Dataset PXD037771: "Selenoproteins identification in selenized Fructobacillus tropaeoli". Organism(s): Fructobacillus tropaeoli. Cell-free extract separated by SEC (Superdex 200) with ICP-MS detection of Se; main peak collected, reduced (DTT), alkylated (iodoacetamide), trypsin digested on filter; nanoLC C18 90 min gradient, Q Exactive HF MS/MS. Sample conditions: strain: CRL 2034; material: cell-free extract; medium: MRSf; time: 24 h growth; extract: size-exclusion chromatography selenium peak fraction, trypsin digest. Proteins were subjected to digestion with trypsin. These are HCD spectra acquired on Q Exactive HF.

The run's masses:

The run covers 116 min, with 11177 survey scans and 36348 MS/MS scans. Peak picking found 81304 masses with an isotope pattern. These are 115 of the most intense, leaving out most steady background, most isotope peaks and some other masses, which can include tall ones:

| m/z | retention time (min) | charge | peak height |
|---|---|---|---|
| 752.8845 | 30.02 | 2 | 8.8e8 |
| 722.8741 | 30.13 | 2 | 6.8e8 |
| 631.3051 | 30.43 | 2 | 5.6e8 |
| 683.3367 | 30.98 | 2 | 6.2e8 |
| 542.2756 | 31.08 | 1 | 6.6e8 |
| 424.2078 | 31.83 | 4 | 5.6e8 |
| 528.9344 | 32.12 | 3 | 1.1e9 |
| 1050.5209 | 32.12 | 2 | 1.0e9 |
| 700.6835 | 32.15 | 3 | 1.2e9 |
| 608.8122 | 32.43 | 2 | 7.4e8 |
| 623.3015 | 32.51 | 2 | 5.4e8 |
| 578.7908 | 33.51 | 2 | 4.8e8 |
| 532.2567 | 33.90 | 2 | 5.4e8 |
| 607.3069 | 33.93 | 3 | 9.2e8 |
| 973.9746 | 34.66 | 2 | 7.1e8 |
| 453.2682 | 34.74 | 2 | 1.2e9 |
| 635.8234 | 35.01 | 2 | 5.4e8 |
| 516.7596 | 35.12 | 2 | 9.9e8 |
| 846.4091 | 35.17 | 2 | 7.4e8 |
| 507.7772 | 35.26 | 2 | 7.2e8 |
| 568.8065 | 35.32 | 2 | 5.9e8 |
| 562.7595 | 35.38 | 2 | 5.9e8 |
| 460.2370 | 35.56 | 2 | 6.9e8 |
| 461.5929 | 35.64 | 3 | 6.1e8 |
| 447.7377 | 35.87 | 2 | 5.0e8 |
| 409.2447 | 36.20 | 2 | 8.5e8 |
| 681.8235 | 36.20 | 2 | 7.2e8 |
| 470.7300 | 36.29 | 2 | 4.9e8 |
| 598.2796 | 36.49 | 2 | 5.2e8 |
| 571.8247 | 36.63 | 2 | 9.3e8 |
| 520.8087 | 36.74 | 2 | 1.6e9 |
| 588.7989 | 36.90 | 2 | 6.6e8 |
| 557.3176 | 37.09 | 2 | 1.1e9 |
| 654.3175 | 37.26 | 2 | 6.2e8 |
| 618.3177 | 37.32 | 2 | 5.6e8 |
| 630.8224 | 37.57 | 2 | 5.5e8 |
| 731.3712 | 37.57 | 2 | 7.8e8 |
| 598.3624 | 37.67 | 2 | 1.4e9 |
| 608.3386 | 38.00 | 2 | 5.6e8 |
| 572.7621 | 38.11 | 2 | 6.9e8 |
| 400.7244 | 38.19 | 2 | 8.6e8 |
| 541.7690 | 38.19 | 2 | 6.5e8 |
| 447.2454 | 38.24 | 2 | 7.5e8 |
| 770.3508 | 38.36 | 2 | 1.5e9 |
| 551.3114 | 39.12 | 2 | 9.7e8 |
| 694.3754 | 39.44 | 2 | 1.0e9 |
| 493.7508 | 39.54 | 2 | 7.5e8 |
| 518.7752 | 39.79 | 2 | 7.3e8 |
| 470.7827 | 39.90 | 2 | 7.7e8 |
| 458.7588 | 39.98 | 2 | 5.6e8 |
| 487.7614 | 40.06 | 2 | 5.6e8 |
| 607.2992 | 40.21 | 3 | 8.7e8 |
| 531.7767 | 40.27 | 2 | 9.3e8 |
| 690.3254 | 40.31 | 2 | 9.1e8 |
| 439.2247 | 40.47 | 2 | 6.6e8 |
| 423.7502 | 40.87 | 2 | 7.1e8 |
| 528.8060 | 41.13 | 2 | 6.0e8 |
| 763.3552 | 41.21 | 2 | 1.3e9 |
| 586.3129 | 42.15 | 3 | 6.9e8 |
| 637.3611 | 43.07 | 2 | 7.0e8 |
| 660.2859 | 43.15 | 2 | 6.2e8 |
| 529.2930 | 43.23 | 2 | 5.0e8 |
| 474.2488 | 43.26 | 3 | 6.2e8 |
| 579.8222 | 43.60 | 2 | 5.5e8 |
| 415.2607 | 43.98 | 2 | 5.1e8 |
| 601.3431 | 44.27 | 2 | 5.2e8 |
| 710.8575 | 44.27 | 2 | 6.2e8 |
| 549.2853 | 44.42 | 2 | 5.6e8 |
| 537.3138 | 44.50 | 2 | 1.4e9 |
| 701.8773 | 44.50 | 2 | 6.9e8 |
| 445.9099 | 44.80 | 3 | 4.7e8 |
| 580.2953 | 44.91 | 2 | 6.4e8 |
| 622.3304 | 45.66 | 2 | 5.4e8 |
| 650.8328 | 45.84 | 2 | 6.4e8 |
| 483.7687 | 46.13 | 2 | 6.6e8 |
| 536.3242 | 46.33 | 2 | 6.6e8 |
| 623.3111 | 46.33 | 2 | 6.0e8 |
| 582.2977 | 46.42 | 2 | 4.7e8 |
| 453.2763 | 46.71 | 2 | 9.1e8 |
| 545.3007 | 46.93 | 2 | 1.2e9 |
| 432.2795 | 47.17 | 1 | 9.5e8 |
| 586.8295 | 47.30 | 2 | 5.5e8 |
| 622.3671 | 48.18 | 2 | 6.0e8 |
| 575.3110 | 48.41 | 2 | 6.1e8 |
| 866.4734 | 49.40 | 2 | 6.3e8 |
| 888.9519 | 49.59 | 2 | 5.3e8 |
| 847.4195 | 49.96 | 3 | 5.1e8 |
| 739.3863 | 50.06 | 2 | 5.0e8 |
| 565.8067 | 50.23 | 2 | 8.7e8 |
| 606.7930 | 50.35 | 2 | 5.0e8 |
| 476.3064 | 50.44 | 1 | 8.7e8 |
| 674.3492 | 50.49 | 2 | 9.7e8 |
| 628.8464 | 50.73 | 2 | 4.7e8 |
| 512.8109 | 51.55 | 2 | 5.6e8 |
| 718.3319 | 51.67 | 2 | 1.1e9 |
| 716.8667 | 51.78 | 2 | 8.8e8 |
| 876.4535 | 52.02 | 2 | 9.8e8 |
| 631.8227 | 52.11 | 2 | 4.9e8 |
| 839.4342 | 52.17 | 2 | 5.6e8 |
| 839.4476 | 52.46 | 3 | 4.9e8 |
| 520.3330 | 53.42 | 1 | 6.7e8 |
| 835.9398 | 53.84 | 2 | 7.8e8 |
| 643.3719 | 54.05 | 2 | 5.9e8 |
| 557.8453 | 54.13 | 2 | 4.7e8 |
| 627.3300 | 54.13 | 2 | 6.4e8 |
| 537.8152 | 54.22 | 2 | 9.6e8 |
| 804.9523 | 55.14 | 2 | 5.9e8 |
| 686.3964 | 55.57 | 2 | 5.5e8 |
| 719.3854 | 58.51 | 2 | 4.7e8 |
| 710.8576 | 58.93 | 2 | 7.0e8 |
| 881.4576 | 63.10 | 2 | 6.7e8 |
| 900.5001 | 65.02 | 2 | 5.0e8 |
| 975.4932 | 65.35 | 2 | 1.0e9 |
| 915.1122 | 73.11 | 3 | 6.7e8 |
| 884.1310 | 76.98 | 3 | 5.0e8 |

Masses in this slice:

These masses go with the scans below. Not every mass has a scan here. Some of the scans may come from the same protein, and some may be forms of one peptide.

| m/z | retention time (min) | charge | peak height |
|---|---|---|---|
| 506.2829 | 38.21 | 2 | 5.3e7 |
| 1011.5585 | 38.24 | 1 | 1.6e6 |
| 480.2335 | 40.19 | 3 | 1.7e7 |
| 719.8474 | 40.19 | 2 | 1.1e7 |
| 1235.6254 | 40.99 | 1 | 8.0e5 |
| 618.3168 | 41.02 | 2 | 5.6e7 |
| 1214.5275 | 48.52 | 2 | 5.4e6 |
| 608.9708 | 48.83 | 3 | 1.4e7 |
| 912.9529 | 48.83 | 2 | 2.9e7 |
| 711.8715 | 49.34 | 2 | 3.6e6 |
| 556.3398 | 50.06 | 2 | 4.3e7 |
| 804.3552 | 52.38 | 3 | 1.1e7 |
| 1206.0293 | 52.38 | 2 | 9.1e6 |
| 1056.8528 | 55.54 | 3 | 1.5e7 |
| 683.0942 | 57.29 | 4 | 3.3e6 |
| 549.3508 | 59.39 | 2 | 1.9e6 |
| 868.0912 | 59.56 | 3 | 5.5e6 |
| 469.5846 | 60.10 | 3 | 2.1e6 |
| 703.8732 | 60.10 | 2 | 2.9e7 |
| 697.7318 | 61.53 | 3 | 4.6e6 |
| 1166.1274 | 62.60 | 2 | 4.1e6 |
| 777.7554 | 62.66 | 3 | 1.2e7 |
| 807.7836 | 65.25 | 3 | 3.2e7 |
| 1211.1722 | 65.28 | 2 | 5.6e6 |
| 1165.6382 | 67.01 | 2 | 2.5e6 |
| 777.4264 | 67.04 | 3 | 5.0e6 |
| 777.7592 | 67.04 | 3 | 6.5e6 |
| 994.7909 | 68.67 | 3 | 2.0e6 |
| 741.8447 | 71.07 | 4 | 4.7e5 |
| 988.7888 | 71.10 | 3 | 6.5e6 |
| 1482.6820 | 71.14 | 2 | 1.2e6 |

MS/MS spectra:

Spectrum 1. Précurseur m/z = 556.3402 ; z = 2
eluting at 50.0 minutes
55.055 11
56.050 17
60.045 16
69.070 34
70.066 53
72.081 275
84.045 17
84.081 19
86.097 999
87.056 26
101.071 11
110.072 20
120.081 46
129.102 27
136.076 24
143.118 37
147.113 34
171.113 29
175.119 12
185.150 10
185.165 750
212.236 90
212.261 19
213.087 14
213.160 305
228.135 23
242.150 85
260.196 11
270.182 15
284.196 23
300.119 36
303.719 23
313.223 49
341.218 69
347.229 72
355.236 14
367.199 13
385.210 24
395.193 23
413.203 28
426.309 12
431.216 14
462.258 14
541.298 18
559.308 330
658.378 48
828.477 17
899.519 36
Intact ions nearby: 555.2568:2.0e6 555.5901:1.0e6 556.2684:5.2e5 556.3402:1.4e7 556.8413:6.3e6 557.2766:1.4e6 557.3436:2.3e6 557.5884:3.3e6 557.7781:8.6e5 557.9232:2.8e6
Best match: IVAGLVPDSLK (99%)
Protein: ATP-binding subunit ClpA (ClpA) (FTRO_0050940, A0A3F3H046)
Ion assignments: 60.045 is immonium S, 70.066 is immonium P, 72.081 is immonium V, 84.081 is immonium K-NH3, 86.097 is immonium L/I, 129.102 is y1-H2O, 143.118 is internal VA-CO, 147.113 is y1, 171.113 is internal VA, 185.165 is a2, 213.087 is internal PD, 213.160 is b2, 228.135 is internal VAG, 242.150 is internal AGL, 260.196 is y2, 270.182 is internal GLV, 284.196 is b3, 300.119 is internal PDS, 313.223 is a4, 341.218 is b4, 347.229 is y3, 413.203 is internal PDSL, 462.258 is y4, 541.298 is y5-H2O, 559.308 is y5, 658.378 is y6, 828.477 is y8, 899.519 is y9

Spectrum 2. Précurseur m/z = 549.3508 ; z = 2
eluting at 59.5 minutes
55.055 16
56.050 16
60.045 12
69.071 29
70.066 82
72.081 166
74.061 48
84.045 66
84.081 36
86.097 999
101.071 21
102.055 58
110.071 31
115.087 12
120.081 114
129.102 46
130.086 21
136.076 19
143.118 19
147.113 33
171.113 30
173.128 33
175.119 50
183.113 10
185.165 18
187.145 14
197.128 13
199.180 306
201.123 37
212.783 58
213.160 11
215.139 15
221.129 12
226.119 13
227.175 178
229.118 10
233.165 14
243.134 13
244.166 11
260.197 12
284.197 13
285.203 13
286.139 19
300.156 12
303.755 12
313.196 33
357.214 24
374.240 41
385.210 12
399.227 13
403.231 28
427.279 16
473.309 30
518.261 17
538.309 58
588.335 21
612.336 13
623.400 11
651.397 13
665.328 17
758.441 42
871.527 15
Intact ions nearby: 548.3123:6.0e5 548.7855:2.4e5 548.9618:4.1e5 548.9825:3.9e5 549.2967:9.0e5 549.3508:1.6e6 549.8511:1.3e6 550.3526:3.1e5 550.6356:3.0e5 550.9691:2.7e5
Best match: ILIGLDVNLK (99%)
Protein: ATP-binding subunit ClpA (ClpA) (FTRO_0050940, A0A3F3H046)
Ion assignments: 72.081 is immonium V, 84.081 is immonium K-NH3, 86.097 is immonium L/I, 129.102 is y1-H2O, 130.086 is y1-NH3, 143.118 is internal IG-CO, 147.113 is y1, 171.113 is internal IG, 199.180 is a2, 201.123 is internal LD-CO, 227.175 is b2, 229.118 is internal LD, 260.197 is y2, 284.197 is internal LIG, 286.139 is internal GLD, 357.214 is y3-NH3, 374.240 is y3, 385.210 is internal GLDV, 399.227 is internal IGLD, 473.309 is y4, 588.335 is y5, 758.441 is y7, 871.527 is y8

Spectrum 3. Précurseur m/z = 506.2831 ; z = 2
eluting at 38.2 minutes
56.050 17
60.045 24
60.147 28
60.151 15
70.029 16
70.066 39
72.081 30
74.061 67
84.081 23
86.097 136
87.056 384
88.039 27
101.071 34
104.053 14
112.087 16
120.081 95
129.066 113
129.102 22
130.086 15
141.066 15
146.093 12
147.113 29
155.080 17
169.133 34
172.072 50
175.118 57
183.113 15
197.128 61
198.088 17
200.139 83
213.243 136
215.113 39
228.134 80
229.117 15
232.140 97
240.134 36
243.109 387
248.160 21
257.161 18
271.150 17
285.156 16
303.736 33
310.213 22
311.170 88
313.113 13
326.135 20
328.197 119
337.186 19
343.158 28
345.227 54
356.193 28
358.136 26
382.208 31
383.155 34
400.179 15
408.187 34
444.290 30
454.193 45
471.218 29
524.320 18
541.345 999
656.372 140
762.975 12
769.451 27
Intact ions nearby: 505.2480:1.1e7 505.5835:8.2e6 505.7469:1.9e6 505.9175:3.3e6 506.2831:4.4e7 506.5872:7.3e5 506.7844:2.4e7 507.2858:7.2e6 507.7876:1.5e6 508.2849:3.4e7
Best match: AGNLDPVIGR (99%)
Protein: ATP-binding subunit ClpA (ClpA) (FTRO_0050940, A0A3F3H046)
Ion assignments: 70.066 is immonium P, 72.081 is immonium V, 86.097 is immonium L/I, 87.056 is immonium N, 88.039 is immonium D, 101.071 is a2, 112.087 is immonium R-NH3, 129.066 is b2, 169.133 is internal PV-CO, 172.072 is internal GN, 175.118 is y1, 197.128 is internal PV, 200.139 is internal NL-CO, 215.113 is a3, 228.134 is internal NL, 229.117 is internal LD, 232.140 is y2, 243.109 is b3, 285.156 is internal GNL, 310.213 is internal PVI, 328.197 is y3-NH3, 343.158 is internal NLD, 345.227 is y3, 356.193 is b4, 400.179 is internal GNLD, 444.290 is y4, 454.193 is b5-NH3, 471.218 is b5, 524.320 is y5-NH3, 541.345 is y5, 656.372 is y6, 769.451 is y7

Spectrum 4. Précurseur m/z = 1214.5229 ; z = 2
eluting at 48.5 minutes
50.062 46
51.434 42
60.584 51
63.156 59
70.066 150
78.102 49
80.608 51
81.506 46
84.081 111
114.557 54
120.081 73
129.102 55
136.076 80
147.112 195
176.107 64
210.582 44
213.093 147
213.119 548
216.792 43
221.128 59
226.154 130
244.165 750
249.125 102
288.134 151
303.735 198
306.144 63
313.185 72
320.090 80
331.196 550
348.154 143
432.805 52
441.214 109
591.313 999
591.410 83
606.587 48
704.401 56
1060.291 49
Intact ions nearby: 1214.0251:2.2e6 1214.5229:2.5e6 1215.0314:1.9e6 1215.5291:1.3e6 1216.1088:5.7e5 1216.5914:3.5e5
Best match: FTGYGM(ox)DQDANQESYLPYSPK at M+1 (50%); else FTGYGM(ox)DQDAN(deam)QESYLPYSPK (20%); else FTGYGM(ox)DQDANQ(deam)ESYLPYSPK (5%); else FTGYGM(ox)DQ(deam)DANQESYLPYSPK (5%)
Protein: ATP-binding subunit ClpA (ClpA) (FTRO_0050940, A0A3F3H046)
Ion assignments (top candidate): 70.066 is immonium P, 84.081 is immonium K-NH3, 120.081 is immonium F, 129.102 is y1-H2O, 136.076 is immonium Y, 147.112 is y1, 221.128 is a2, 226.154 is y2-H2O, 244.165 is y2, 249.125 is b2, 288.134 is b3-H2O, 306.144 is b3, 313.185 is y3-H2O, 320.090 is internal GM(ox)D, 331.196 is y3, 348.154 is internal PYS, 591.313 is y5, 704.401 is y6

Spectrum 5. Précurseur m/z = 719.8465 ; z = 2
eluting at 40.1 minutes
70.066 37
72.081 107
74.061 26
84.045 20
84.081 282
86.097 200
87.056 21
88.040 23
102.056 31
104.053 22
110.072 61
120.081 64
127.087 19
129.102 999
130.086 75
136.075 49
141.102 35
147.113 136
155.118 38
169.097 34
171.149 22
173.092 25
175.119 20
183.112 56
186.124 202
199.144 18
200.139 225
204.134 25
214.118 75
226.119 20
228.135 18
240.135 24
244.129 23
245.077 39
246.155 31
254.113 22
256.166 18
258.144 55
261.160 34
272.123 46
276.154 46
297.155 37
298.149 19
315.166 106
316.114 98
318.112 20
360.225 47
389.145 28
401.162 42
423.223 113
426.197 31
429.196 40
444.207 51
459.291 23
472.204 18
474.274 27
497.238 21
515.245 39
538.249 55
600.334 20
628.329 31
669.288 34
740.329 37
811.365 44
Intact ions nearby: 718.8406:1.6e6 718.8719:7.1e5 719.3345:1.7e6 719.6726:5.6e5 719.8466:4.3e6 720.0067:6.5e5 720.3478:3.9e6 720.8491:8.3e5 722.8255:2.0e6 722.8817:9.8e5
Best match: AKDEAIAAMDFEK (99%)
Protein: ATP-binding subunit ClpA (ClpA) (FTRO_0050940, A0A3F3H046)
Ion assignments: 84.045 is immonium E-H2O, 84.081 is immonium K-NH3, 86.097 is immonium L/I, 88.040 is immonium D, 102.056 is immonium E, 104.053 is immonium M, 120.081 is immonium F, 129.102 is y1-H2O, 130.086 is y1-NH3, 147.113 is y1, 183.112 is b2-NH3, 200.139 is b2, 256.166 is internal AIA, 258.144 is y2-H2O, 276.154 is y2, 297.155 is b3-H2O, 315.166 is b3, 316.114 is internal DEA, 318.112 is internal AMD, 389.145 is internal AAMD, 423.223 is y3, 426.197 is b4-H2O, 429.196 is internal DEAI, 444.207 is b4, 497.238 is b5-H2O, 515.245 is b5, 538.249 is y4, 600.334 is a6, 628.329 is b6, 669.288 is y5, 740.329 is y6, 811.365 is y7

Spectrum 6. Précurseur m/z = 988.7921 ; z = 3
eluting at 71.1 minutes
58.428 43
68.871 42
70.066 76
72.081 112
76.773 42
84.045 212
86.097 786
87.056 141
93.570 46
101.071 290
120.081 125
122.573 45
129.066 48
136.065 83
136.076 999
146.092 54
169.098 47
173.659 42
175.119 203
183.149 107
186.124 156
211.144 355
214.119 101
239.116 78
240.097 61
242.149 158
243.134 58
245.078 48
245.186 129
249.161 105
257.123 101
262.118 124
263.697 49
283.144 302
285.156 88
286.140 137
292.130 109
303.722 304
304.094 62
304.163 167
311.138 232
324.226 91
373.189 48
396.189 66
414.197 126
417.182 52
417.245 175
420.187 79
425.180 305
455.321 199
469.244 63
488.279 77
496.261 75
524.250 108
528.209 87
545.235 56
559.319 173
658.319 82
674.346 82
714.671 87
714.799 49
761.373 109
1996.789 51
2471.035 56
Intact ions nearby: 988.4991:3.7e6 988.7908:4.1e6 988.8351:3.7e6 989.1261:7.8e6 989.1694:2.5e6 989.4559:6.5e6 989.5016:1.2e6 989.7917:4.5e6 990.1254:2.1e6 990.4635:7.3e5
Best match: GDLQMLGATTFDEYQQYIESDAALER (90%)
Protein: ATP-binding subunit ClpA (ClpA) (FTRO_0050940, A0A3F3H046)
Ion assignments: 84.045 is immonium E-H2O, 86.097 is immonium L/I, 101.071 is immonium Q, 120.081 is immonium F, 136.076 is immonium Y, 175.119 is y1, 242.149 is internal LGA, 286.140 is b3, 304.163 is y2, 373.189 is internal LQM, 396.189 is b4-H2O, 414.197 is b4, 417.245 is y3, 420.187 is internal YQQ, 488.279 is y4, 528.209 is b5-NH3, 545.235 is b5, 559.319 is y5, 658.319 is b6, 674.346 is y6, 761.373 is y7

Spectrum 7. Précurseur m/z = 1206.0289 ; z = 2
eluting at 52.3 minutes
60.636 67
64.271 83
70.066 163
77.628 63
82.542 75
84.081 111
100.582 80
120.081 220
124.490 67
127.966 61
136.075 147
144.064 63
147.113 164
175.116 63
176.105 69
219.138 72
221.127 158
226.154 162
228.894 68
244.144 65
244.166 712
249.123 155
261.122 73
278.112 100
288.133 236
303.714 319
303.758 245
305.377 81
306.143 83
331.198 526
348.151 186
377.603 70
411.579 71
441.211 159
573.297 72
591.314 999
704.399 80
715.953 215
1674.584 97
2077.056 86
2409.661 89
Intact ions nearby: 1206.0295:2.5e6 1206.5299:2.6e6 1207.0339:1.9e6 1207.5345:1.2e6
Best match: FTGYGMDQDANQESYLPYSPK (90%)
Protein: ATP-binding subunit ClpA (ClpA) (FTRO_0050940, A0A3F3H046)
Ion assignments: 70.066 is immonium P, 84.081 is immonium K-NH3, 120.081 is immonium F, 136.075 is immonium Y, 147.113 is y1, 221.127 is a2, 226.154 is y2-H2O, 244.166 is y2, 249.123 is b2, 261.122 is internal PY, 278.112 is internal GYG, 288.133 is b3-H2O, 306.143 is b3, 331.198 is y3, 591.314 is y5, 704.399 is y6

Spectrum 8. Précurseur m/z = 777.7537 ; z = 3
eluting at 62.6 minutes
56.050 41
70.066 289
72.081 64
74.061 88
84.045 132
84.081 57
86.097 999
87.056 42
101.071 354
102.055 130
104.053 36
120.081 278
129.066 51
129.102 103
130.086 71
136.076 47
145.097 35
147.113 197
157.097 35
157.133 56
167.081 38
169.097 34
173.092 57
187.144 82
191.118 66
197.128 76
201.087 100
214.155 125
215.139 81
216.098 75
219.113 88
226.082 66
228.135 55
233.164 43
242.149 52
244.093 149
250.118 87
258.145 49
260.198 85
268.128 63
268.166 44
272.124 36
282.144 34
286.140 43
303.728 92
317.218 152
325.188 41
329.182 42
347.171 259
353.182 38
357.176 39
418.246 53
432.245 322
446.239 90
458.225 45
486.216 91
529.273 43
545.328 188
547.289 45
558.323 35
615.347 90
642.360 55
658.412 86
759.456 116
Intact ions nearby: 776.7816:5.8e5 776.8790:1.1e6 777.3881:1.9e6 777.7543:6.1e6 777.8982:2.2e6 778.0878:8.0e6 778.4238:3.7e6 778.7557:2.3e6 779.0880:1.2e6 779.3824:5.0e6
Best match: FAQVTINEPSTAEAITILN(deam)GIK (99%)
Protein: ATP-binding subunit ClpA (ClpA) (FTRO_0050940, A0A3F3H046)
Ion assignments: 70.066 is immonium P, 72.081 is immonium V, 74.061 is y1++, 84.045 is immonium E-H2O, 84.081 is immonium K-NH3, 86.097 is immonium L/I, 87.056 is immonium N, 101.071 is immonium Q, 102.055 is immonium E, 120.081 is immonium F, 129.102 is y1-H2O, 130.086 is y1-NH3, 145.097 is internal TA-CO, 147.113 is y1, 173.092 is internal TA, 187.144 is internal TI-CO, 191.118 is a2, 197.128 is internal TI-H2O, 201.087 is internal AE, 215.139 is internal TI, 216.098 is internal NE-CO, 219.113 is b2, 226.082 is internal NE-H2O, 228.135 is internal QV, 244.093 is internal NE, 260.198 is y2, 268.128 is internal PST-H2O, 272.124 is internal AEA, 286.140 is internal PST, 317.218 is y3, 329.182 is internal QVT, 347.171 is b3, 357.176 is internal INE, 418.246 is a4, 432.245 is y4, 446.239 is b4, 458.225 is internal TINE, 486.216 is internal PSTAE, 529.273 is b5-H2O, 545.328 is y5, 547.289 is b5, 642.360 is b6-H2O, 658.412 is y6, 759.456 is y7

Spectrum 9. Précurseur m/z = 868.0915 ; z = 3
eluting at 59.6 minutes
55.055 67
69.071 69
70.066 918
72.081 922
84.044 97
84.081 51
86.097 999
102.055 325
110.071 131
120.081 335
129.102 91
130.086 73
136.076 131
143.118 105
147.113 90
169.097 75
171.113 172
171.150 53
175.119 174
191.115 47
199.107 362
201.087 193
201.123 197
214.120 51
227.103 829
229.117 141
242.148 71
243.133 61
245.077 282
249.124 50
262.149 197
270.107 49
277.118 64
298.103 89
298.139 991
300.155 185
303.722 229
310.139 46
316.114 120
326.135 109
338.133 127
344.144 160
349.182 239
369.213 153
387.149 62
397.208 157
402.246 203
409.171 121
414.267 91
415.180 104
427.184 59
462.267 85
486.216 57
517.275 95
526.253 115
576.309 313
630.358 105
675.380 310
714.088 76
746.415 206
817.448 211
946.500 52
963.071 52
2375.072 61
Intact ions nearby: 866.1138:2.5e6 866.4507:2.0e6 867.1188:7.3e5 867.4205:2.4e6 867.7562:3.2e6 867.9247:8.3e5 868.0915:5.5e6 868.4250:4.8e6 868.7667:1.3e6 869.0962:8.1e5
Best match: FENFHQVDIEPEAVEAAVNLSSR at M+1 (90%)
Protein: ATP-binding subunit ClpA (ClpA) (FTRO_0050940, A0A3F3H046)
Ion assignments: 70.066 is immonium P, 72.081 is immonium V, 84.044 is immonium E-H2O, 86.097 is immonium L/I, 102.055 is immonium E, 110.071 is immonium H, 120.081 is immonium F, 143.118 is internal AV-CO, 171.113 is internal AV, 175.119 is y1, 199.107 is internal EP-CO, 201.087 is internal EA, 201.123 is internal LS, 214.120 is internal VN, 227.103 is internal EP, 229.117 is internal DI, 242.148 is internal AAV, 243.133 is internal IE, 249.124 is a2, 262.149 is y2, 277.118 is b2, 298.139 is internal PEA, 300.155 is internal EAV, 349.182 is y3, 397.208 is internal PEAV, 427.184 is internal EPEA, 462.267 is y4, 526.253 is internal PEAVE, 576.309 is y5, 675.380 is y6, 746.415 is y7, 817.448 is y8, 946.500 is y9

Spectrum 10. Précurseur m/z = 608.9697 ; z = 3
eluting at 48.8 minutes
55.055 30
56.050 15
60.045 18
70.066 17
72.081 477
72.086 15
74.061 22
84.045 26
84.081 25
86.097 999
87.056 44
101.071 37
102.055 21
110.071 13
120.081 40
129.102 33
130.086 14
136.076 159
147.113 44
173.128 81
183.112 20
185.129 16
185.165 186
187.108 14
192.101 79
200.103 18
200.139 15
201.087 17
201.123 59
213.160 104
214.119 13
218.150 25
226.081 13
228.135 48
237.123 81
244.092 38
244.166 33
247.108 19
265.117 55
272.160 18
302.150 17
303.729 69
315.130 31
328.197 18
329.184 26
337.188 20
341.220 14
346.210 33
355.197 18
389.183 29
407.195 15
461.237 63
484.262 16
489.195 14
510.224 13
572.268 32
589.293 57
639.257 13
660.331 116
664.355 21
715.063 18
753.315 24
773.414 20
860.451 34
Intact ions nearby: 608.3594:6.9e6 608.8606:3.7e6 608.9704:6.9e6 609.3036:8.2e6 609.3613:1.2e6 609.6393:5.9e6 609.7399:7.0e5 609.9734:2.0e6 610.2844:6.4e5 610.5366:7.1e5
Best match: YTSSAENVLSLAQDQAK (99%)
Protein: ATP-binding subunit ClpA (ClpA) (FTRO_0050940, A0A3F3H046)
Ion assignments: 60.045 is immonium S, 72.081 is immonium V, 74.061 is y1++, 84.045 is immonium E-H2O, 84.081 is immonium K-NH3, 86.097 is immonium L/I, 87.056 is immonium N, 101.071 is immonium Q, 102.055 is immonium E, 129.102 is y1-H2O, 130.086 is y1-NH3, 136.076 is immonium Y, 147.113 is y1, 185.129 is internal LA, 185.165 is internal VL-CO, 200.103 is internal AQ, 200.139 is y2-H2O, 201.087 is internal AE, 201.123 is y2-NH3, 213.160 is internal VL, 214.119 is internal NV, 218.150 is y2, 226.081 is internal EN-H2O, 237.123 is a2, 244.092 is internal EN, 247.108 is b2-H2O, 265.117 is b2, 272.160 is internal SLA, 315.130 is internal AEN, 328.197 is y3-H2O, 329.184 is y3-NH3, 346.210 is y3, 461.237 is y4, 510.224 is b5, 572.268 is y5-NH3, 589.293 is y5, 639.257 is b6, 660.331 is y6, 753.315 is b7, 773.414 is y7, 860.451 is y8

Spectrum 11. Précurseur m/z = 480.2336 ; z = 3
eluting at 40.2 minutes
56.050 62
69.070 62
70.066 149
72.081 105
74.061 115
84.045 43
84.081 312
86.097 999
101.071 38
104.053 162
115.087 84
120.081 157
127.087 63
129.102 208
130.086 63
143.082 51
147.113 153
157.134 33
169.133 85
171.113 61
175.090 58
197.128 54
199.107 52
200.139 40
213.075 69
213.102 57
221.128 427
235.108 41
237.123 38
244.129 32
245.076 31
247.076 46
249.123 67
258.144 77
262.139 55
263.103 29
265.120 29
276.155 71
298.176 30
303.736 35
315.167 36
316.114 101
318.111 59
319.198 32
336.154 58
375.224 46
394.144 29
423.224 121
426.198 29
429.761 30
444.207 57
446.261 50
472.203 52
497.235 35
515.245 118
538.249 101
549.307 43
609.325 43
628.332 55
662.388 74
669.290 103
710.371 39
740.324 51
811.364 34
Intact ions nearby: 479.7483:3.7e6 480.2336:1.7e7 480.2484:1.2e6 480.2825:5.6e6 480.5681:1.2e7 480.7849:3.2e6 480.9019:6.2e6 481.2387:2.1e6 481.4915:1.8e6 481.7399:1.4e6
Same neutral mass as scan 5, at another charge and at about the same time. The peaks in common include that scan's b6, y1, y2, y3, y4, y5, y6 and y7.
Best match: AKDEAIAAMDFEK (99%)
Protein: ATP-binding subunit ClpA (ClpA) (FTRO_0050940, A0A3F3H046)
Ion assignments: 74.061 is y1++, 84.045 is immonium E-H2O, 84.081 is immonium K-NH3, 86.097 is immonium L/I, 104.053 is immonium M, 115.087 is internal AA-CO, 120.081 is immonium F, 129.102 is y1-H2O, 130.086 is y1-NH3, 143.082 is internal AA, 147.113 is y1, 200.139 is b2, 235.108 is internal DF-CO, 244.129 is internal KD, 245.076 is internal DE, 247.076 is internal MD, 249.123 is b5-H2O++, 258.144 is y2-H2O, 263.103 is internal DF, 276.155 is y2, 315.167 is b3, 316.114 is internal DEA, 318.111 is internal AMD, 394.144 is internal MDF, 423.224 is y3, 426.198 is b4-H2O, 444.207 is b4, 497.235 is b5-H2O, 515.245 is b5, 538.249 is y4, 628.332 is b6, 669.290 is y5, 740.324 is y6, 811.364 is y7
Likely also present: TPVIMVTAK (2+, m/z 480.28): 199.107 is b2, 298.176 is b3, 319.198 is y3, 549.307 is y5, 662.388 is y6

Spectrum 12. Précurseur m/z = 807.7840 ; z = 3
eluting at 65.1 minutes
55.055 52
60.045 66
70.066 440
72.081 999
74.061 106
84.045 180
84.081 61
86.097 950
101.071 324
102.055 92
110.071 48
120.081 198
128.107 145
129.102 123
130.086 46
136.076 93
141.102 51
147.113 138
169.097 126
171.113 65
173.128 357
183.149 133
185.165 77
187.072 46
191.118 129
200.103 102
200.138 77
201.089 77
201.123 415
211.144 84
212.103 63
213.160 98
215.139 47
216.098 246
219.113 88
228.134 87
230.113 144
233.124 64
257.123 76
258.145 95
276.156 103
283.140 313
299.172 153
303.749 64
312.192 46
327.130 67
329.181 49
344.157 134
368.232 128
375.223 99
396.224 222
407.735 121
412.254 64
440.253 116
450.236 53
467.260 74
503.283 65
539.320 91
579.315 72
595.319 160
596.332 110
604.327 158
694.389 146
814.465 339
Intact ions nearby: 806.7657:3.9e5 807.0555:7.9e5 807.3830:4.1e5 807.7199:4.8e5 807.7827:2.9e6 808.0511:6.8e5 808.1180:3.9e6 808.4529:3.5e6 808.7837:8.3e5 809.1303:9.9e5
Best match: VTPANIAQVISQQTGVPLTQVEK (90%)
Protein: ATP-binding subunit ClpA (ClpA) (FTRO_0050940, A0A3F3H046)
Ion assignments: 60.045 is immonium S, 70.066 is immonium P, 72.081 is immonium V, 74.061 is y1++, 84.045 is immonium E-H2O, 84.081 is immonium K-NH3, 86.097 is immonium L/I, 101.071 is immonium Q, 102.055 is immonium E, 129.102 is y1-H2O, 130.086 is y1-NH3, 141.102 is internal PA-CO, 147.113 is y1, 169.097 is internal PA, 173.128 is a2, 183.149 is internal PL-CO, 185.165 is internal VI-CO, 200.103 is internal AQ, 200.138 is internal NI-CO, 201.123 is b2, 211.144 is internal PL, 212.103 is internal QT-H2O, 213.160 is internal VI, 215.139 is internal LT, 216.098 is internal SQ, 228.134 is internal NI, 230.113 is internal QT, 257.123 is internal QQ, 258.145 is y2-H2O, 276.156 is y2, 283.140 is internal PAN, 299.172 is internal ANI, 312.192 is internal PLT, 329.181 is internal ISQ, 344.157 is internal SQQ, 375.223 is y3, 396.224 is internal PANI, 407.735 is y7++, 412.254 is internal IAQV, 440.253 is internal PLTQ, 467.260 is internal PANIA, 503.283 is y4, 539.320 is internal PLTQV, 579.315 is b6-NH3, 595.319 is internal PANIAQ, 596.332 is b6, 604.327 is y5, 814.465 is y7

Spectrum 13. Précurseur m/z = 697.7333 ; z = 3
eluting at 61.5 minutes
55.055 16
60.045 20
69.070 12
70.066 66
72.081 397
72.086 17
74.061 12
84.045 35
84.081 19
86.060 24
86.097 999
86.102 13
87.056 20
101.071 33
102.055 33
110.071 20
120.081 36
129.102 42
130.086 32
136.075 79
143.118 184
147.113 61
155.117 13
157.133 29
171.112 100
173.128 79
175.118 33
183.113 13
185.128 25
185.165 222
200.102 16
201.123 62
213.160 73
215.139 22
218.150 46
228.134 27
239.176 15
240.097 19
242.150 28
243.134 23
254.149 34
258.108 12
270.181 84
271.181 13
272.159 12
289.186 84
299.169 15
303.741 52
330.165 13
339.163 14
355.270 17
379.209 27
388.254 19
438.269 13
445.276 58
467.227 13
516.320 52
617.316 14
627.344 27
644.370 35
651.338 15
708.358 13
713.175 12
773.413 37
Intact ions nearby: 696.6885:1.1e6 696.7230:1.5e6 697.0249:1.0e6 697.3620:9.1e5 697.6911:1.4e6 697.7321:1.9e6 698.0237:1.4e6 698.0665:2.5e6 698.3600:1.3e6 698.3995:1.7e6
Best match: AVGTEHLLLALSLEQAGVAAK (99%)
Protein: ATP-binding subunit ClpA (ClpA) (FTRO_0050940, A0A3F3H046)
Ion assignments: 60.045 is immonium S, 72.081 is immonium V, 74.061 is y1++, 84.045 is immonium E-H2O, 84.081 is immonium K-NH3, 86.097 is immonium L/I, 101.071 is immonium Q, 102.055 is immonium E, 110.071 is immonium H, 129.102 is y1-H2O, 130.086 is y1-NH3, 143.118 is a2, 147.113 is y1, 157.133 is internal LA-CO, 171.112 is b2, 185.128 is internal LA, 200.102 is internal QA, 201.123 is y2-NH3, 215.139 is internal LE-CO, 218.150 is y2, 228.134 is b3, 240.097 is internal EQ-H2O, 242.150 is internal VAA, 243.134 is internal LE, 258.108 is internal EQ, 272.159 is y3-NH3, 289.186 is y3, 299.169 is internal AGVA, 330.165 is internal SLE, 388.254 is y4, 445.276 is y5, 627.344 is y7-NH3, 644.370 is y7, 773.413 is y8

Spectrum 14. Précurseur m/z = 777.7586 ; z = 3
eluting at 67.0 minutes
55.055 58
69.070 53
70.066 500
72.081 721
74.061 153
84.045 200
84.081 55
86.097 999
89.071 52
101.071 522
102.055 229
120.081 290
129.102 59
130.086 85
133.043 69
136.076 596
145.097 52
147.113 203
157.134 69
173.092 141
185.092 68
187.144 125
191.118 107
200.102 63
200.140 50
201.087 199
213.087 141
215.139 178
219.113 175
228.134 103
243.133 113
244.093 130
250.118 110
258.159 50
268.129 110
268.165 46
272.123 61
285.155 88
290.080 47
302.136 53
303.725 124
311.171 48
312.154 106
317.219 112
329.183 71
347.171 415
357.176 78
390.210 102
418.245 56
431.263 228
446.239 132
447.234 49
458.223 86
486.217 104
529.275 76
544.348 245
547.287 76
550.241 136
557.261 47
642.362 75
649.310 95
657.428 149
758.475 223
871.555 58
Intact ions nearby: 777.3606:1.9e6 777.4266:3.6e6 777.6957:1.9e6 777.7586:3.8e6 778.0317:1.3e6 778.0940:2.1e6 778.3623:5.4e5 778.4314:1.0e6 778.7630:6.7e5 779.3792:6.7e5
Best match: FAQVTINEPSTAEAITILNGIK at M+1 (98%)
Protein: ATP-binding subunit ClpA (ClpA) (FTRO_0050940, A0A3F3H046)
Ion assignments: 70.066 is immonium P, 72.081 is immonium V, 74.061 is y1++, 84.045 is immonium E-H2O, 84.081 is immonium K-NH3, 86.097 is immonium L/I, 101.071 is immonium Q, 102.055 is immonium E, 120.081 is immonium F, 129.102 is y1-H2O, 130.086 is y1-NH3, 145.097 is internal TA-CO, 147.113 is y1, 173.092 is internal TA, 185.092 is internal PS, 187.144 is internal TI-CO, 191.118 is a2, 200.102 is internal AQ, 200.140 is internal QV-CO, 201.087 is internal AE, 215.139 is internal TI, 219.113 is b2, 228.134 is internal QV, 244.093 is internal NE, 272.123 is internal AEA, 285.155 is internal LNG, 302.136 is internal TAE, 311.171 is internal QVT-H2O, 317.219 is y3, 329.183 is internal QVT, 347.171 is b3, 357.176 is internal INE, 418.245 is a4, 431.263 is y4, 446.239 is b4, 458.223 is internal TINE, 486.217 is internal PSTAE, 529.275 is b5-H2O, 544.348 is y5, 547.287 is b5, 642.362 is b6-H2O, 657.428 is y6, 758.475 is y7, 871.555 is y8

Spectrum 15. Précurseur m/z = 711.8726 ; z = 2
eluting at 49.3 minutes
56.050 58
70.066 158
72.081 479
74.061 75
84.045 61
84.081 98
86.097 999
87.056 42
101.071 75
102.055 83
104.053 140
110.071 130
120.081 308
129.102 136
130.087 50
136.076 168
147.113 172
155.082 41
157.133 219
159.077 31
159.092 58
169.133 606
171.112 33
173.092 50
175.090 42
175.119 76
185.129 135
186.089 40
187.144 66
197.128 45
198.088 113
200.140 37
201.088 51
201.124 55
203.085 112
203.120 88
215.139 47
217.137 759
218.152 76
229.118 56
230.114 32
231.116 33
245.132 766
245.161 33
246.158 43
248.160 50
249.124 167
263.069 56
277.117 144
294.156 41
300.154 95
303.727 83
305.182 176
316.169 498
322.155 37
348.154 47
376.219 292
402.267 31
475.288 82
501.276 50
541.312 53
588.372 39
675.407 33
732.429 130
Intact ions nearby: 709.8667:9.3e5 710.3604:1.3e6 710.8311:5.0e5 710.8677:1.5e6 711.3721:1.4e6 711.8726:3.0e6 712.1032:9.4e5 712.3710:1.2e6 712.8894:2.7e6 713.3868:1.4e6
Best match: LMALDM(ox)GSLVAGTK (99%)
Protein: ATP-binding subunit ClpA (ClpA) (FTRO_0050940, A0A3F3H046)
Ion assignments: 72.081 is immonium V, 74.061 is immonium T, 84.081 is immonium K-NH3, 86.097 is immonium L/I, 104.053 is immonium M, 129.102 is y1-H2O, 130.087 is y1-NH3, 147.113 is y1, 157.133 is internal AL-CO, 159.077 is internal GT, 171.112 is internal VA, 175.090 is internal MA-CO, 185.129 is internal AL, 201.124 is internal SL, 203.085 is internal MA, 217.137 is a2, 229.118 is internal LD, 230.114 is internal AGT, 245.132 is b2, 248.160 is y2, 263.069 is internal DM(ox), 300.154 is internal ALD, 305.182 is y3, 316.169 is b3, 376.219 is y4, 475.288 is y5, 588.372 is y6, 675.407 is y7, 732.429 is y8

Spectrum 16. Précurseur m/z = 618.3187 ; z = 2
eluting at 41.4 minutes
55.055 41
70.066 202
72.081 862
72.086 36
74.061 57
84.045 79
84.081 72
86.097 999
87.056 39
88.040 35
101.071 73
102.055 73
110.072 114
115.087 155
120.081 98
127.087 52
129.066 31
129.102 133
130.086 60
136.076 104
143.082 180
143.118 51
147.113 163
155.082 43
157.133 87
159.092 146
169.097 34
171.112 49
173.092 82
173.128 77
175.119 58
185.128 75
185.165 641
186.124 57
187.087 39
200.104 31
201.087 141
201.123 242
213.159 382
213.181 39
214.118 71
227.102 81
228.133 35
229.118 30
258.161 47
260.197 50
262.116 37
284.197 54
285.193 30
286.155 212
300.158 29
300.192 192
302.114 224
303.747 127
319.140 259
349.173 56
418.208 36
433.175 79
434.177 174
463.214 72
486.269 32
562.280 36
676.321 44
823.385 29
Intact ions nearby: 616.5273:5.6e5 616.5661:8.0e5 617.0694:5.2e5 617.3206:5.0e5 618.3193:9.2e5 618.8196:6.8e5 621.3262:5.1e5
Best match: VLAEFNVNSDK (99%)
Protein: ATP-binding subunit ClpA (ClpA) (FTRO_0050940, A0A3F3H046)
Ion assignments: 72.081 is immonium V, 84.045 is immonium E-H2O, 84.081 is immonium K-NH3, 86.097 is immonium L/I, 87.056 is immonium N, 88.040 is immonium D, 102.055 is immonium E, 120.081 is immonium F, 129.102 is y1-H2O, 130.086 is y1-NH3, 147.113 is y1, 157.133 is internal LA-CO, 173.092 is internal AE-CO, 185.128 is internal LA, 185.165 is a2, 186.124 is internal NV-CO, 201.087 is internal AE, 213.159 is b2, 214.118 is internal NV, 262.116 is internal FN, 284.197 is b3, 349.173 is y3, 463.214 is y4, 562.280 is y5, 676.321 is y6, 823.385 is y7

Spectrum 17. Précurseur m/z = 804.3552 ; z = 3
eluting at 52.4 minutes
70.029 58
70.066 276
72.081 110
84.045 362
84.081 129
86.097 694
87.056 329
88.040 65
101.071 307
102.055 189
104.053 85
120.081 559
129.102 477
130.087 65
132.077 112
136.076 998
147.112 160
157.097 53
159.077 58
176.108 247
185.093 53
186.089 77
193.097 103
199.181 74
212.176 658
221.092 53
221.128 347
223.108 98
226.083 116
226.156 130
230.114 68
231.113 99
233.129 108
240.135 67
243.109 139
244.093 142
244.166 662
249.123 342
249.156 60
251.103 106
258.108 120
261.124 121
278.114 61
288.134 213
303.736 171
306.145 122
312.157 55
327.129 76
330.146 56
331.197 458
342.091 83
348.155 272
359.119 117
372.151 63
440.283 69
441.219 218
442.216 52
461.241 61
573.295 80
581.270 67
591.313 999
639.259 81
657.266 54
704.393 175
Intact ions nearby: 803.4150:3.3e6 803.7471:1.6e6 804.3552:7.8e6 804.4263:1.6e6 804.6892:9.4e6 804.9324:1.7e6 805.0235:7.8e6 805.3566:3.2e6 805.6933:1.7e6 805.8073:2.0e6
The same neutral mass as scan 7, at another charge and at about the same time. Recurring here: scan 7's b2, b3, y1, y2, y3, y5 and y6.
Best match: FTGYGMDQDANQESYLPYSPK (90%)
Protein: ATP-binding subunit ClpA (ClpA) (FTRO_0050940, A0A3F3H046)
Ion assignments: 70.066 is immonium P, 84.045 is immonium E-H2O, 84.081 is immonium K-NH3, 86.097 is immonium L/I, 87.056 is immonium N, 88.040 is immonium D, 101.071 is immonium Q, 102.055 is immonium E, 104.053 is immonium M, 120.081 is immonium F, 129.102 is y1-H2O, 130.087 is y1-NH3, 136.076 is immonium Y, 147.112 is y1, 157.097 is y3-H2O++, 159.077 is internal TG, 185.093 is internal SP, 186.089 is internal AN, 193.097 is internal GY-CO, 221.092 is internal GY, 221.128 is a2, 223.108 is internal SY-CO, 226.156 is y2-H2O, 230.114 is internal QE-CO, 231.113 is b2-H2O, 233.129 is internal PY-CO, 243.109 is internal NQ, 244.093 is internal DQ, 244.166 is y2, 249.123 is b2, 251.103 is internal SY, 258.108 is internal QE, 261.124 is internal PY, 278.114 is internal GYG, 288.134 is b3-H2O, 306.145 is b3, 330.146 is internal PYS-H2O, 331.197 is y3, 348.155 is internal PYS, 359.119 is internal DQD, 372.151 is internal NQE, 461.241 is internal SYLP, 591.313 is y5, 639.259 is b6-H2O, 657.266 is b6, 704.393 is y6

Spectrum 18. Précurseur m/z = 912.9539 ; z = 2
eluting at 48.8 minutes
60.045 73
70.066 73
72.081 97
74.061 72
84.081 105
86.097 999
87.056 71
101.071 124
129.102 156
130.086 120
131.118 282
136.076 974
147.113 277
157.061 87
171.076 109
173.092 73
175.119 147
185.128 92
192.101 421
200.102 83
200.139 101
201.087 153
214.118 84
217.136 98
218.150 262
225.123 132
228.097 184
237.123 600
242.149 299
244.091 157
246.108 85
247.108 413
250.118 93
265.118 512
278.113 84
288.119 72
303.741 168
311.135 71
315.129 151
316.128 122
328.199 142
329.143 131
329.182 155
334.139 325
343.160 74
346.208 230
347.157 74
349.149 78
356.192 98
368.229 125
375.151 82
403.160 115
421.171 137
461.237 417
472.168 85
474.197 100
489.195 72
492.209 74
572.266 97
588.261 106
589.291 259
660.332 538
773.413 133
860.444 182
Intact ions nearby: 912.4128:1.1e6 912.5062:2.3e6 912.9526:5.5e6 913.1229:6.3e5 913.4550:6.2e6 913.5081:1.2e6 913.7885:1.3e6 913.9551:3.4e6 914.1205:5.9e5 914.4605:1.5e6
The same neutral mass as scan 10, at another charge and at about the same time. Recurring here: that scan's y1, y2, y3, y4, y5, y6, y7 and y8.
Best match: YTSSAENVLSLAQDQAK (99%)
Protein: ATP-binding subunit ClpA (ClpA) (FTRO_0050940, A0A3F3H046)
Ion assignments: 60.045 is immonium S, 72.081 is immonium V, 74.061 is immonium T, 84.081 is immonium K-NH3, 86.097 is immonium L/I, 87.056 is immonium N, 101.071 is immonium Q, 129.102 is y1-H2O, 130.086 is y1-NH3, 136.076 is immonium Y, 147.113 is y1, 173.092 is internal AE-CO, 185.128 is internal LA, 200.102 is internal AQ, 200.139 is y2-H2O, 201.087 is internal AE, 214.118 is internal NV, 218.150 is y2, 228.097 is internal SSA-H2O, 237.123 is a2, 244.091 is internal EN, 246.108 is internal SSA, 247.108 is b2-H2O, 265.118 is b2, 288.119 is internal SAE, 315.129 is internal AEN, 328.199 is y3-H2O, 329.182 is y3-NH3, 334.139 is b3-H2O, 343.160 is internal ENV, 346.208 is y3, 347.157 is internal TSSA, 375.151 is internal SSAE, 421.171 is b4-H2O, 461.237 is y4, 492.209 is b5-H2O, 572.266 is y5-NH3, 589.291 is y5, 660.332 is y6, 773.413 is y7, 860.444 is y8

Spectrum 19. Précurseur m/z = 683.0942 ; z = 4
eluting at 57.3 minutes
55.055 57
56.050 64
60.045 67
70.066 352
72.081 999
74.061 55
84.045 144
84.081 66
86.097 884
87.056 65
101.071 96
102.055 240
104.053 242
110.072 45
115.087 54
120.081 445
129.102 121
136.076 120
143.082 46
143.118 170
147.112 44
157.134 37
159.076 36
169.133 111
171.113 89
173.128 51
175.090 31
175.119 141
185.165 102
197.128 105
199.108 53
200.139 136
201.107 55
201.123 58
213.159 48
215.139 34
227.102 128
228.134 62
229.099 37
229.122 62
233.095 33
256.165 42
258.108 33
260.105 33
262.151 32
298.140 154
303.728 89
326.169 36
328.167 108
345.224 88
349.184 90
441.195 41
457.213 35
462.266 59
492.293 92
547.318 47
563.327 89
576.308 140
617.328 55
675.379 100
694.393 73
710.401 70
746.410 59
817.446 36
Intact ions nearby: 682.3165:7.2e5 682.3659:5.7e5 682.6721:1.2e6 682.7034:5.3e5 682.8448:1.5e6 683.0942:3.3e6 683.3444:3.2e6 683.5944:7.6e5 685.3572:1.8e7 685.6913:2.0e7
Best match: KFENFHQVDIEPEAVEAAVNLSSR (90%)
Protein: ATP-binding subunit ClpA (ClpA) (FTRO_0050940, A0A3F3H046)
Ion assignments: 60.045 is immonium S, 70.066 is immonium P, 72.081 is immonium V, 84.045 is immonium E-H2O, 84.081 is immonium K-NH3, 86.097 is immonium L/I, 87.056 is immonium N, 101.071 is immonium Q, 102.055 is immonium E, 110.072 is immonium H, 115.087 is internal AA-CO, 120.081 is immonium F, 143.082 is internal AA, 143.118 is internal AV-CO, 171.113 is internal AV, 173.128 is internal LS-CO, 175.119 is y1, 199.108 is internal EP-CO, 200.139 is internal QV-CO, 201.123 is internal LS, 227.102 is internal EP, 228.134 is internal QV, 262.151 is y2, 298.140 is internal PEA, 349.184 is y3, 457.213 is b7-H2O++, 462.266 is y4, 576.308 is y5, 675.379 is y6, 746.410 is y7, 817.446 is y8

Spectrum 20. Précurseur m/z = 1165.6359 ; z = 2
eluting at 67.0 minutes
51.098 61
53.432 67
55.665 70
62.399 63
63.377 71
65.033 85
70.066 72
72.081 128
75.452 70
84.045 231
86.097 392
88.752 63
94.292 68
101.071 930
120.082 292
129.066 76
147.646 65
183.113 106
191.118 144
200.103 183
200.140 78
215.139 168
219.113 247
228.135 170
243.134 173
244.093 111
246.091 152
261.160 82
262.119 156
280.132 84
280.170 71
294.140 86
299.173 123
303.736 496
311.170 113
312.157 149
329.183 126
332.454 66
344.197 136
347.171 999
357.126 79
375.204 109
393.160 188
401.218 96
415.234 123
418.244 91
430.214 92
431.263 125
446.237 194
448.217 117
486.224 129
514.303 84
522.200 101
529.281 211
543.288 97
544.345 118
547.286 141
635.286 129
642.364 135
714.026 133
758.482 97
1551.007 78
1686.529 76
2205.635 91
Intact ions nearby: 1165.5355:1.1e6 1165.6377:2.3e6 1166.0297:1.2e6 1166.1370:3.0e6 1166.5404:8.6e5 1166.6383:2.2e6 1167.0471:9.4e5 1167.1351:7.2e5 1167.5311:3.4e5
Relative to scan 8, the neutral mass is about 0.98 Da lighter. The peaks in common include scan 8's b2, b3, b4 and b5. Moved by the same mass: scan 8's y4 to 431.263, y5 to 544.345, y7 to 758.482.
Best match: FAQVTINEPSTAEAITILNGIK (90%)
Protein: ATP-binding subunit ClpA (ClpA) (FTRO_0050940, A0A3F3H046)
Ion assignments: 70.066 is immonium P, 72.081 is immonium V, 84.045 is immonium E-H2O, 86.097 is immonium L/I, 101.071 is immonium Q, 120.082 is immonium F, 191.118 is a2, 219.113 is b2, 299.173 is internal AQV, 311.170 is internal QVT-H2O, 329.183 is internal QVT, 347.171 is b3, 418.244 is a4, 431.263 is y4, 446.237 is b4, 529.281 is b5-H2O, 544.345 is y5, 547.286 is b5, 642.364 is b6-H2O, 758.482 is y7

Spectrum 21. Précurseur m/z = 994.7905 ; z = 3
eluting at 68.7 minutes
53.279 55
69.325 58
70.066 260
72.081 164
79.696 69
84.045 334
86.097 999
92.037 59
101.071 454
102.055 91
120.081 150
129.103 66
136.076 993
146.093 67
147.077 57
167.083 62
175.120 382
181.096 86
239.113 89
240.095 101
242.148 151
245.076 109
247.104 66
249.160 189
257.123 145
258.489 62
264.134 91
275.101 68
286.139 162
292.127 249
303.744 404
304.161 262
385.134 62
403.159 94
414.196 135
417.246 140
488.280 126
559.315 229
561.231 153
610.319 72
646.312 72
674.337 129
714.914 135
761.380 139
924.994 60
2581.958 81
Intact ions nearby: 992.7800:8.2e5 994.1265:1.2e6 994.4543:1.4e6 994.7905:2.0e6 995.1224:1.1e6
Best match: GDLQM(ox)LGATTFDEYQQYIESDAALER at M+2 (90%)
Protein: ATP-binding subunit ClpA (ClpA) (FTRO_0050940, A0A3F3H046)
Ion assignments: 84.045 is immonium E-H2O, 86.097 is immonium L/I, 101.071 is immonium Q, 102.055 is immonium E, 120.081 is immonium F, 136.076 is immonium Y, 175.120 is y1, 242.148 is internal LQ, 245.076 is internal DE, 257.123 is internal QQ, 264.134 is internal YQ-CO, 286.139 is b3, 292.127 is internal YQ, 304.161 is y2, 414.196 is b4, 417.246 is y3, 488.280 is y4, 559.315 is y5, 561.231 is b5, 610.319 is b6-CH4SO, 674.337 is y6, 761.380 is y7

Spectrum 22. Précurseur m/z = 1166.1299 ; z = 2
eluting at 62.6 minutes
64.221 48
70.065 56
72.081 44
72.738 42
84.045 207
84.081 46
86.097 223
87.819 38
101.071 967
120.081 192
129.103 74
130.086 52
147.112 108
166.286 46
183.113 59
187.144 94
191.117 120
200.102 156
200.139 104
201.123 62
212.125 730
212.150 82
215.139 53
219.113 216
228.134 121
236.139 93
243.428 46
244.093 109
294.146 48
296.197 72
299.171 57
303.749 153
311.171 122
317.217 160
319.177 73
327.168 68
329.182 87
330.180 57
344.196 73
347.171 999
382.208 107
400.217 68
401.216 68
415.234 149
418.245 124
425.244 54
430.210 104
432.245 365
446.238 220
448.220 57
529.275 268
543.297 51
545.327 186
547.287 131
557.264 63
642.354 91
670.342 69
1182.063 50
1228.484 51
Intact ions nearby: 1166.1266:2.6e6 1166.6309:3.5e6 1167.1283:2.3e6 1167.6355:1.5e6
The same neutral mass as scan 8, at another charge and at about the same time. The peaks in common include scan 8's b2, b3, b4, b5, y1, y3, y4 and y5.
Best match: FAQVTINEPSTAEAITILN(deam)GIK (70%)
Protein: ATP-binding subunit ClpA (ClpA) (FTRO_0050940, A0A3F3H046), if the peptide is right
Ion assignments: 70.065 is immonium P, 72.081 is immonium V, 84.045 is immonium E-H2O, 84.081 is immonium K-NH3, 86.097 is immonium L/I, 101.071 is immonium Q, 120.081 is immonium F, 129.103 is y1-H2O, 130.086 is y1-NH3, 147.112 is y1, 183.113 is internal VT-H2O, 187.144 is internal TI-CO, 191.117 is a2, 200.102 is internal AQ, 200.139 is internal QV-CO, 201.123 is internal VT, 215.139 is internal TI, 219.113 is b2, 228.134 is internal QV, 244.093 is internal NE, 299.171 is internal AQV, 311.171 is internal QVT-H2O, 317.217 is y3, 319.177 is a3, 329.182 is internal QVT, 347.171 is b3, 400.217 is internal AQVT, 418.245 is a4, 432.245 is y4, 446.238 is b4, 529.275 is b5-H2O, 545.327 is y5, 547.287 is b5, 642.354 is b6-H2O

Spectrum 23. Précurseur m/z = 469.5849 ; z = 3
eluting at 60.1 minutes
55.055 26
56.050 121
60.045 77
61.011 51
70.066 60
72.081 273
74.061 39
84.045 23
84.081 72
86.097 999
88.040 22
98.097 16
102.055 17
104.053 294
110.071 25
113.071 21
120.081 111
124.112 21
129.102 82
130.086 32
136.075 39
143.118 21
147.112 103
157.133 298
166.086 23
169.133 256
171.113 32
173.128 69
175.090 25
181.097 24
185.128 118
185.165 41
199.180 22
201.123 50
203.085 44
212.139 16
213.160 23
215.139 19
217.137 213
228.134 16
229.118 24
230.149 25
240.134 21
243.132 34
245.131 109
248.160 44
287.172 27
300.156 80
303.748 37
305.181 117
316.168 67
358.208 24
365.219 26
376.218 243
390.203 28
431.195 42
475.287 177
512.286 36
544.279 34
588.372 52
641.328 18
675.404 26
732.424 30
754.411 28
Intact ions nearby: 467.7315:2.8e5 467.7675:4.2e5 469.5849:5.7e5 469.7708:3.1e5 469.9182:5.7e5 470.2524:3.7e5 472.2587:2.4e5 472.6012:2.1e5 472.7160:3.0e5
Compared with scan 15, the neutral mass is about 16.00 Da lighter. The peaks in common include that scan's y1, y2, y3, y4, y5, y6, y7 and y8.
Best match: LMALDMGSLVAGTK (99%)
Protein: ATP-binding subunit ClpA (ClpA) (FTRO_0050940, A0A3F3H046)
Ion assignments: 60.045 is immonium S, 72.081 is immonium V, 74.061 is y1++, 84.081 is immonium K-NH3, 86.097 is immonium L/I, 88.040 is immonium D, 104.053 is immonium M, 129.102 is y1-H2O, 130.086 is y1-NH3, 143.118 is internal VA-CO, 147.112 is y1, 157.133 is internal AL-CO, 171.113 is internal VA, 173.128 is internal SL-CO, 175.090 is internal MA-CO, 185.128 is internal AL, 185.165 is internal LV-CO, 201.123 is internal SL, 203.085 is internal MA, 213.160 is internal LV, 217.137 is a2, 228.134 is internal VAG, 229.118 is internal LD, 230.149 is y2-H2O, 245.131 is b2, 248.160 is y2, 287.172 is y3-H2O, 300.156 is internal ALD, 305.181 is y3, 316.168 is b3, 358.208 is y4-H2O, 376.218 is y4, 431.195 is internal MALD, 475.287 is y5, 544.279 is b5, 588.372 is y6, 675.404 is y7, 732.424 is y8

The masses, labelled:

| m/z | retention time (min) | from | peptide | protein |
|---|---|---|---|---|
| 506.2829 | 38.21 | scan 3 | AGNLDPVIGR | ATP-binding subunit ClpA (ClpA) (A0A3F3H046) |
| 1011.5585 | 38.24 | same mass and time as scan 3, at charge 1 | AGNLDPVIGR | ATP-binding subunit ClpA (ClpA) (A0A3F3H046) |
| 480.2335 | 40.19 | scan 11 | AKDEAIAAMDFEK | ATP-binding subunit ClpA (ClpA) (A0A3F3H046) |
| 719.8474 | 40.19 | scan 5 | AKDEAIAAMDFEK | ATP-binding subunit ClpA (ClpA) (A0A3F3H046) |
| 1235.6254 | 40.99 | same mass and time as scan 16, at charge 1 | VLAEFNVNSDK | ATP-binding subunit ClpA (ClpA) (A0A3F3H046) |
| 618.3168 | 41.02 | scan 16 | VLAEFNVNSDK | ATP-binding subunit ClpA (ClpA) (A0A3F3H046) |
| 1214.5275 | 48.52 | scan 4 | FTGYGM(ox)DQDANQESYLPYSPK at M+1 (uncertain) | ATP-binding subunit ClpA (ClpA) (A0A3F3H046) |
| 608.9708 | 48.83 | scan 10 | YTSSAENVLSLAQDQAK | ATP-binding subunit ClpA (ClpA) (A0A3F3H046) |
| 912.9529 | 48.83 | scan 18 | YTSSAENVLSLAQDQAK | ATP-binding subunit ClpA (ClpA) (A0A3F3H046) |
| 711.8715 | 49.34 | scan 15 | LMALDM(ox)GSLVAGTK | ATP-binding subunit ClpA (ClpA) (A0A3F3H046) |
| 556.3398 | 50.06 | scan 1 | IVAGLVPDSLK | ATP-binding subunit ClpA (ClpA) (A0A3F3H046) |
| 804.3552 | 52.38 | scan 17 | FTGYGMDQDANQESYLPYSPK | ATP-binding subunit ClpA (ClpA) (A0A3F3H046) |
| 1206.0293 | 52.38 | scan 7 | FTGYGMDQDANQESYLPYSPK | ATP-binding subunit ClpA (ClpA) (A0A3F3H046) |
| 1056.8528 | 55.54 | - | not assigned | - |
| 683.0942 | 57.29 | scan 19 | KFENFHQVDIEPEAVEAAVNLSSR | ATP-binding subunit ClpA (ClpA) (A0A3F3H046) |
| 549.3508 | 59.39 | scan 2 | ILIGLDVNLK | ATP-binding subunit ClpA (ClpA) (A0A3F3H046) |
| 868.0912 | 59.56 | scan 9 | FENFHQVDIEPEAVEAAVNLSSR at M+1 | ATP-binding subunit ClpA (ClpA) (A0A3F3H046) |
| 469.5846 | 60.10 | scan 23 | LMALDMGSLVAGTK | ATP-binding subunit ClpA (ClpA) (A0A3F3H046) |
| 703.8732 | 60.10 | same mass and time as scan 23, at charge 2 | LMALDMGSLVAGTK | ATP-binding subunit ClpA (ClpA) (A0A3F3H046) |
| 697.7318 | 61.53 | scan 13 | AVGTEHLLLALSLEQAGVAAK | ATP-binding subunit ClpA (ClpA) (A0A3F3H046) |
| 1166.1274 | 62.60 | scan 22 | FAQVTINEPSTAEAITILN(deam)GIK (uncertain) | ATP-binding subunit ClpA (ClpA) (A0A3F3H046), if the peptide is right |
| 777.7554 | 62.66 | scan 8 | FAQVTINEPSTAEAITILN(deam)GIK | ATP-binding subunit ClpA (ClpA) (A0A3F3H046) |
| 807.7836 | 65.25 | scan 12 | VTPANIAQVISQQTGVPLTQVEK | ATP-binding subunit ClpA (ClpA) (A0A3F3H046) |
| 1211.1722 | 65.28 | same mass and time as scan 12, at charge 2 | VTPANIAQVISQQTGVPLTQVEK | ATP-binding subunit ClpA (ClpA) (A0A3F3H046) |
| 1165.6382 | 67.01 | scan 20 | FAQVTINEPSTAEAITILNGIK | ATP-binding subunit ClpA (ClpA) (A0A3F3H046) |
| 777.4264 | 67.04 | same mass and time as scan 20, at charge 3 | FAQVTINEPSTAEAITILNGIK | ATP-binding subunit ClpA (ClpA) (A0A3F3H046) |
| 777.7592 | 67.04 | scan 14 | FAQVTINEPSTAEAITILNGIK at M+1 | ATP-binding subunit ClpA (ClpA) (A0A3F3H046) |
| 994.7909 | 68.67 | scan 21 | GDLQM(ox)LGATTFDEYQQYIESDAALER at M+2 | ATP-binding subunit ClpA (ClpA) (A0A3F3H046) |
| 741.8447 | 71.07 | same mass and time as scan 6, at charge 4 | GDLQMLGATTFDEYQQYIESDAALER | ATP-binding subunit ClpA (ClpA) (A0A3F3H046) |
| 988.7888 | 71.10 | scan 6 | GDLQMLGATTFDEYQQYIESDAALER | ATP-binding subunit ClpA (ClpA) (A0A3F3H046) |
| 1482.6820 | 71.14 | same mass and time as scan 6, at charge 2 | GDLQMLGATTFDEYQQYIESDAALER | ATP-binding subunit ClpA (ClpA) (A0A3F3H046) |

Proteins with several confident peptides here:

- Scans 1, 2, 3, 4, 5, 6, 7, 8, 9, 10, 11, 12, 13, 14, 15, 16, 17, 18, 19, 20, 21 and 23: 14 peptides of ATP-binding subunit ClpA (ClpA) (FTRO_0050940, A0A3F3H046). These scans cover residues 5-21, 27-58, 66-86, 126-135, 180-189, 229-239, 243-256, 311-336, 338-359, 361-384, 430-442 and 478-500 of its 827 residues. Scan 22 may belong here too.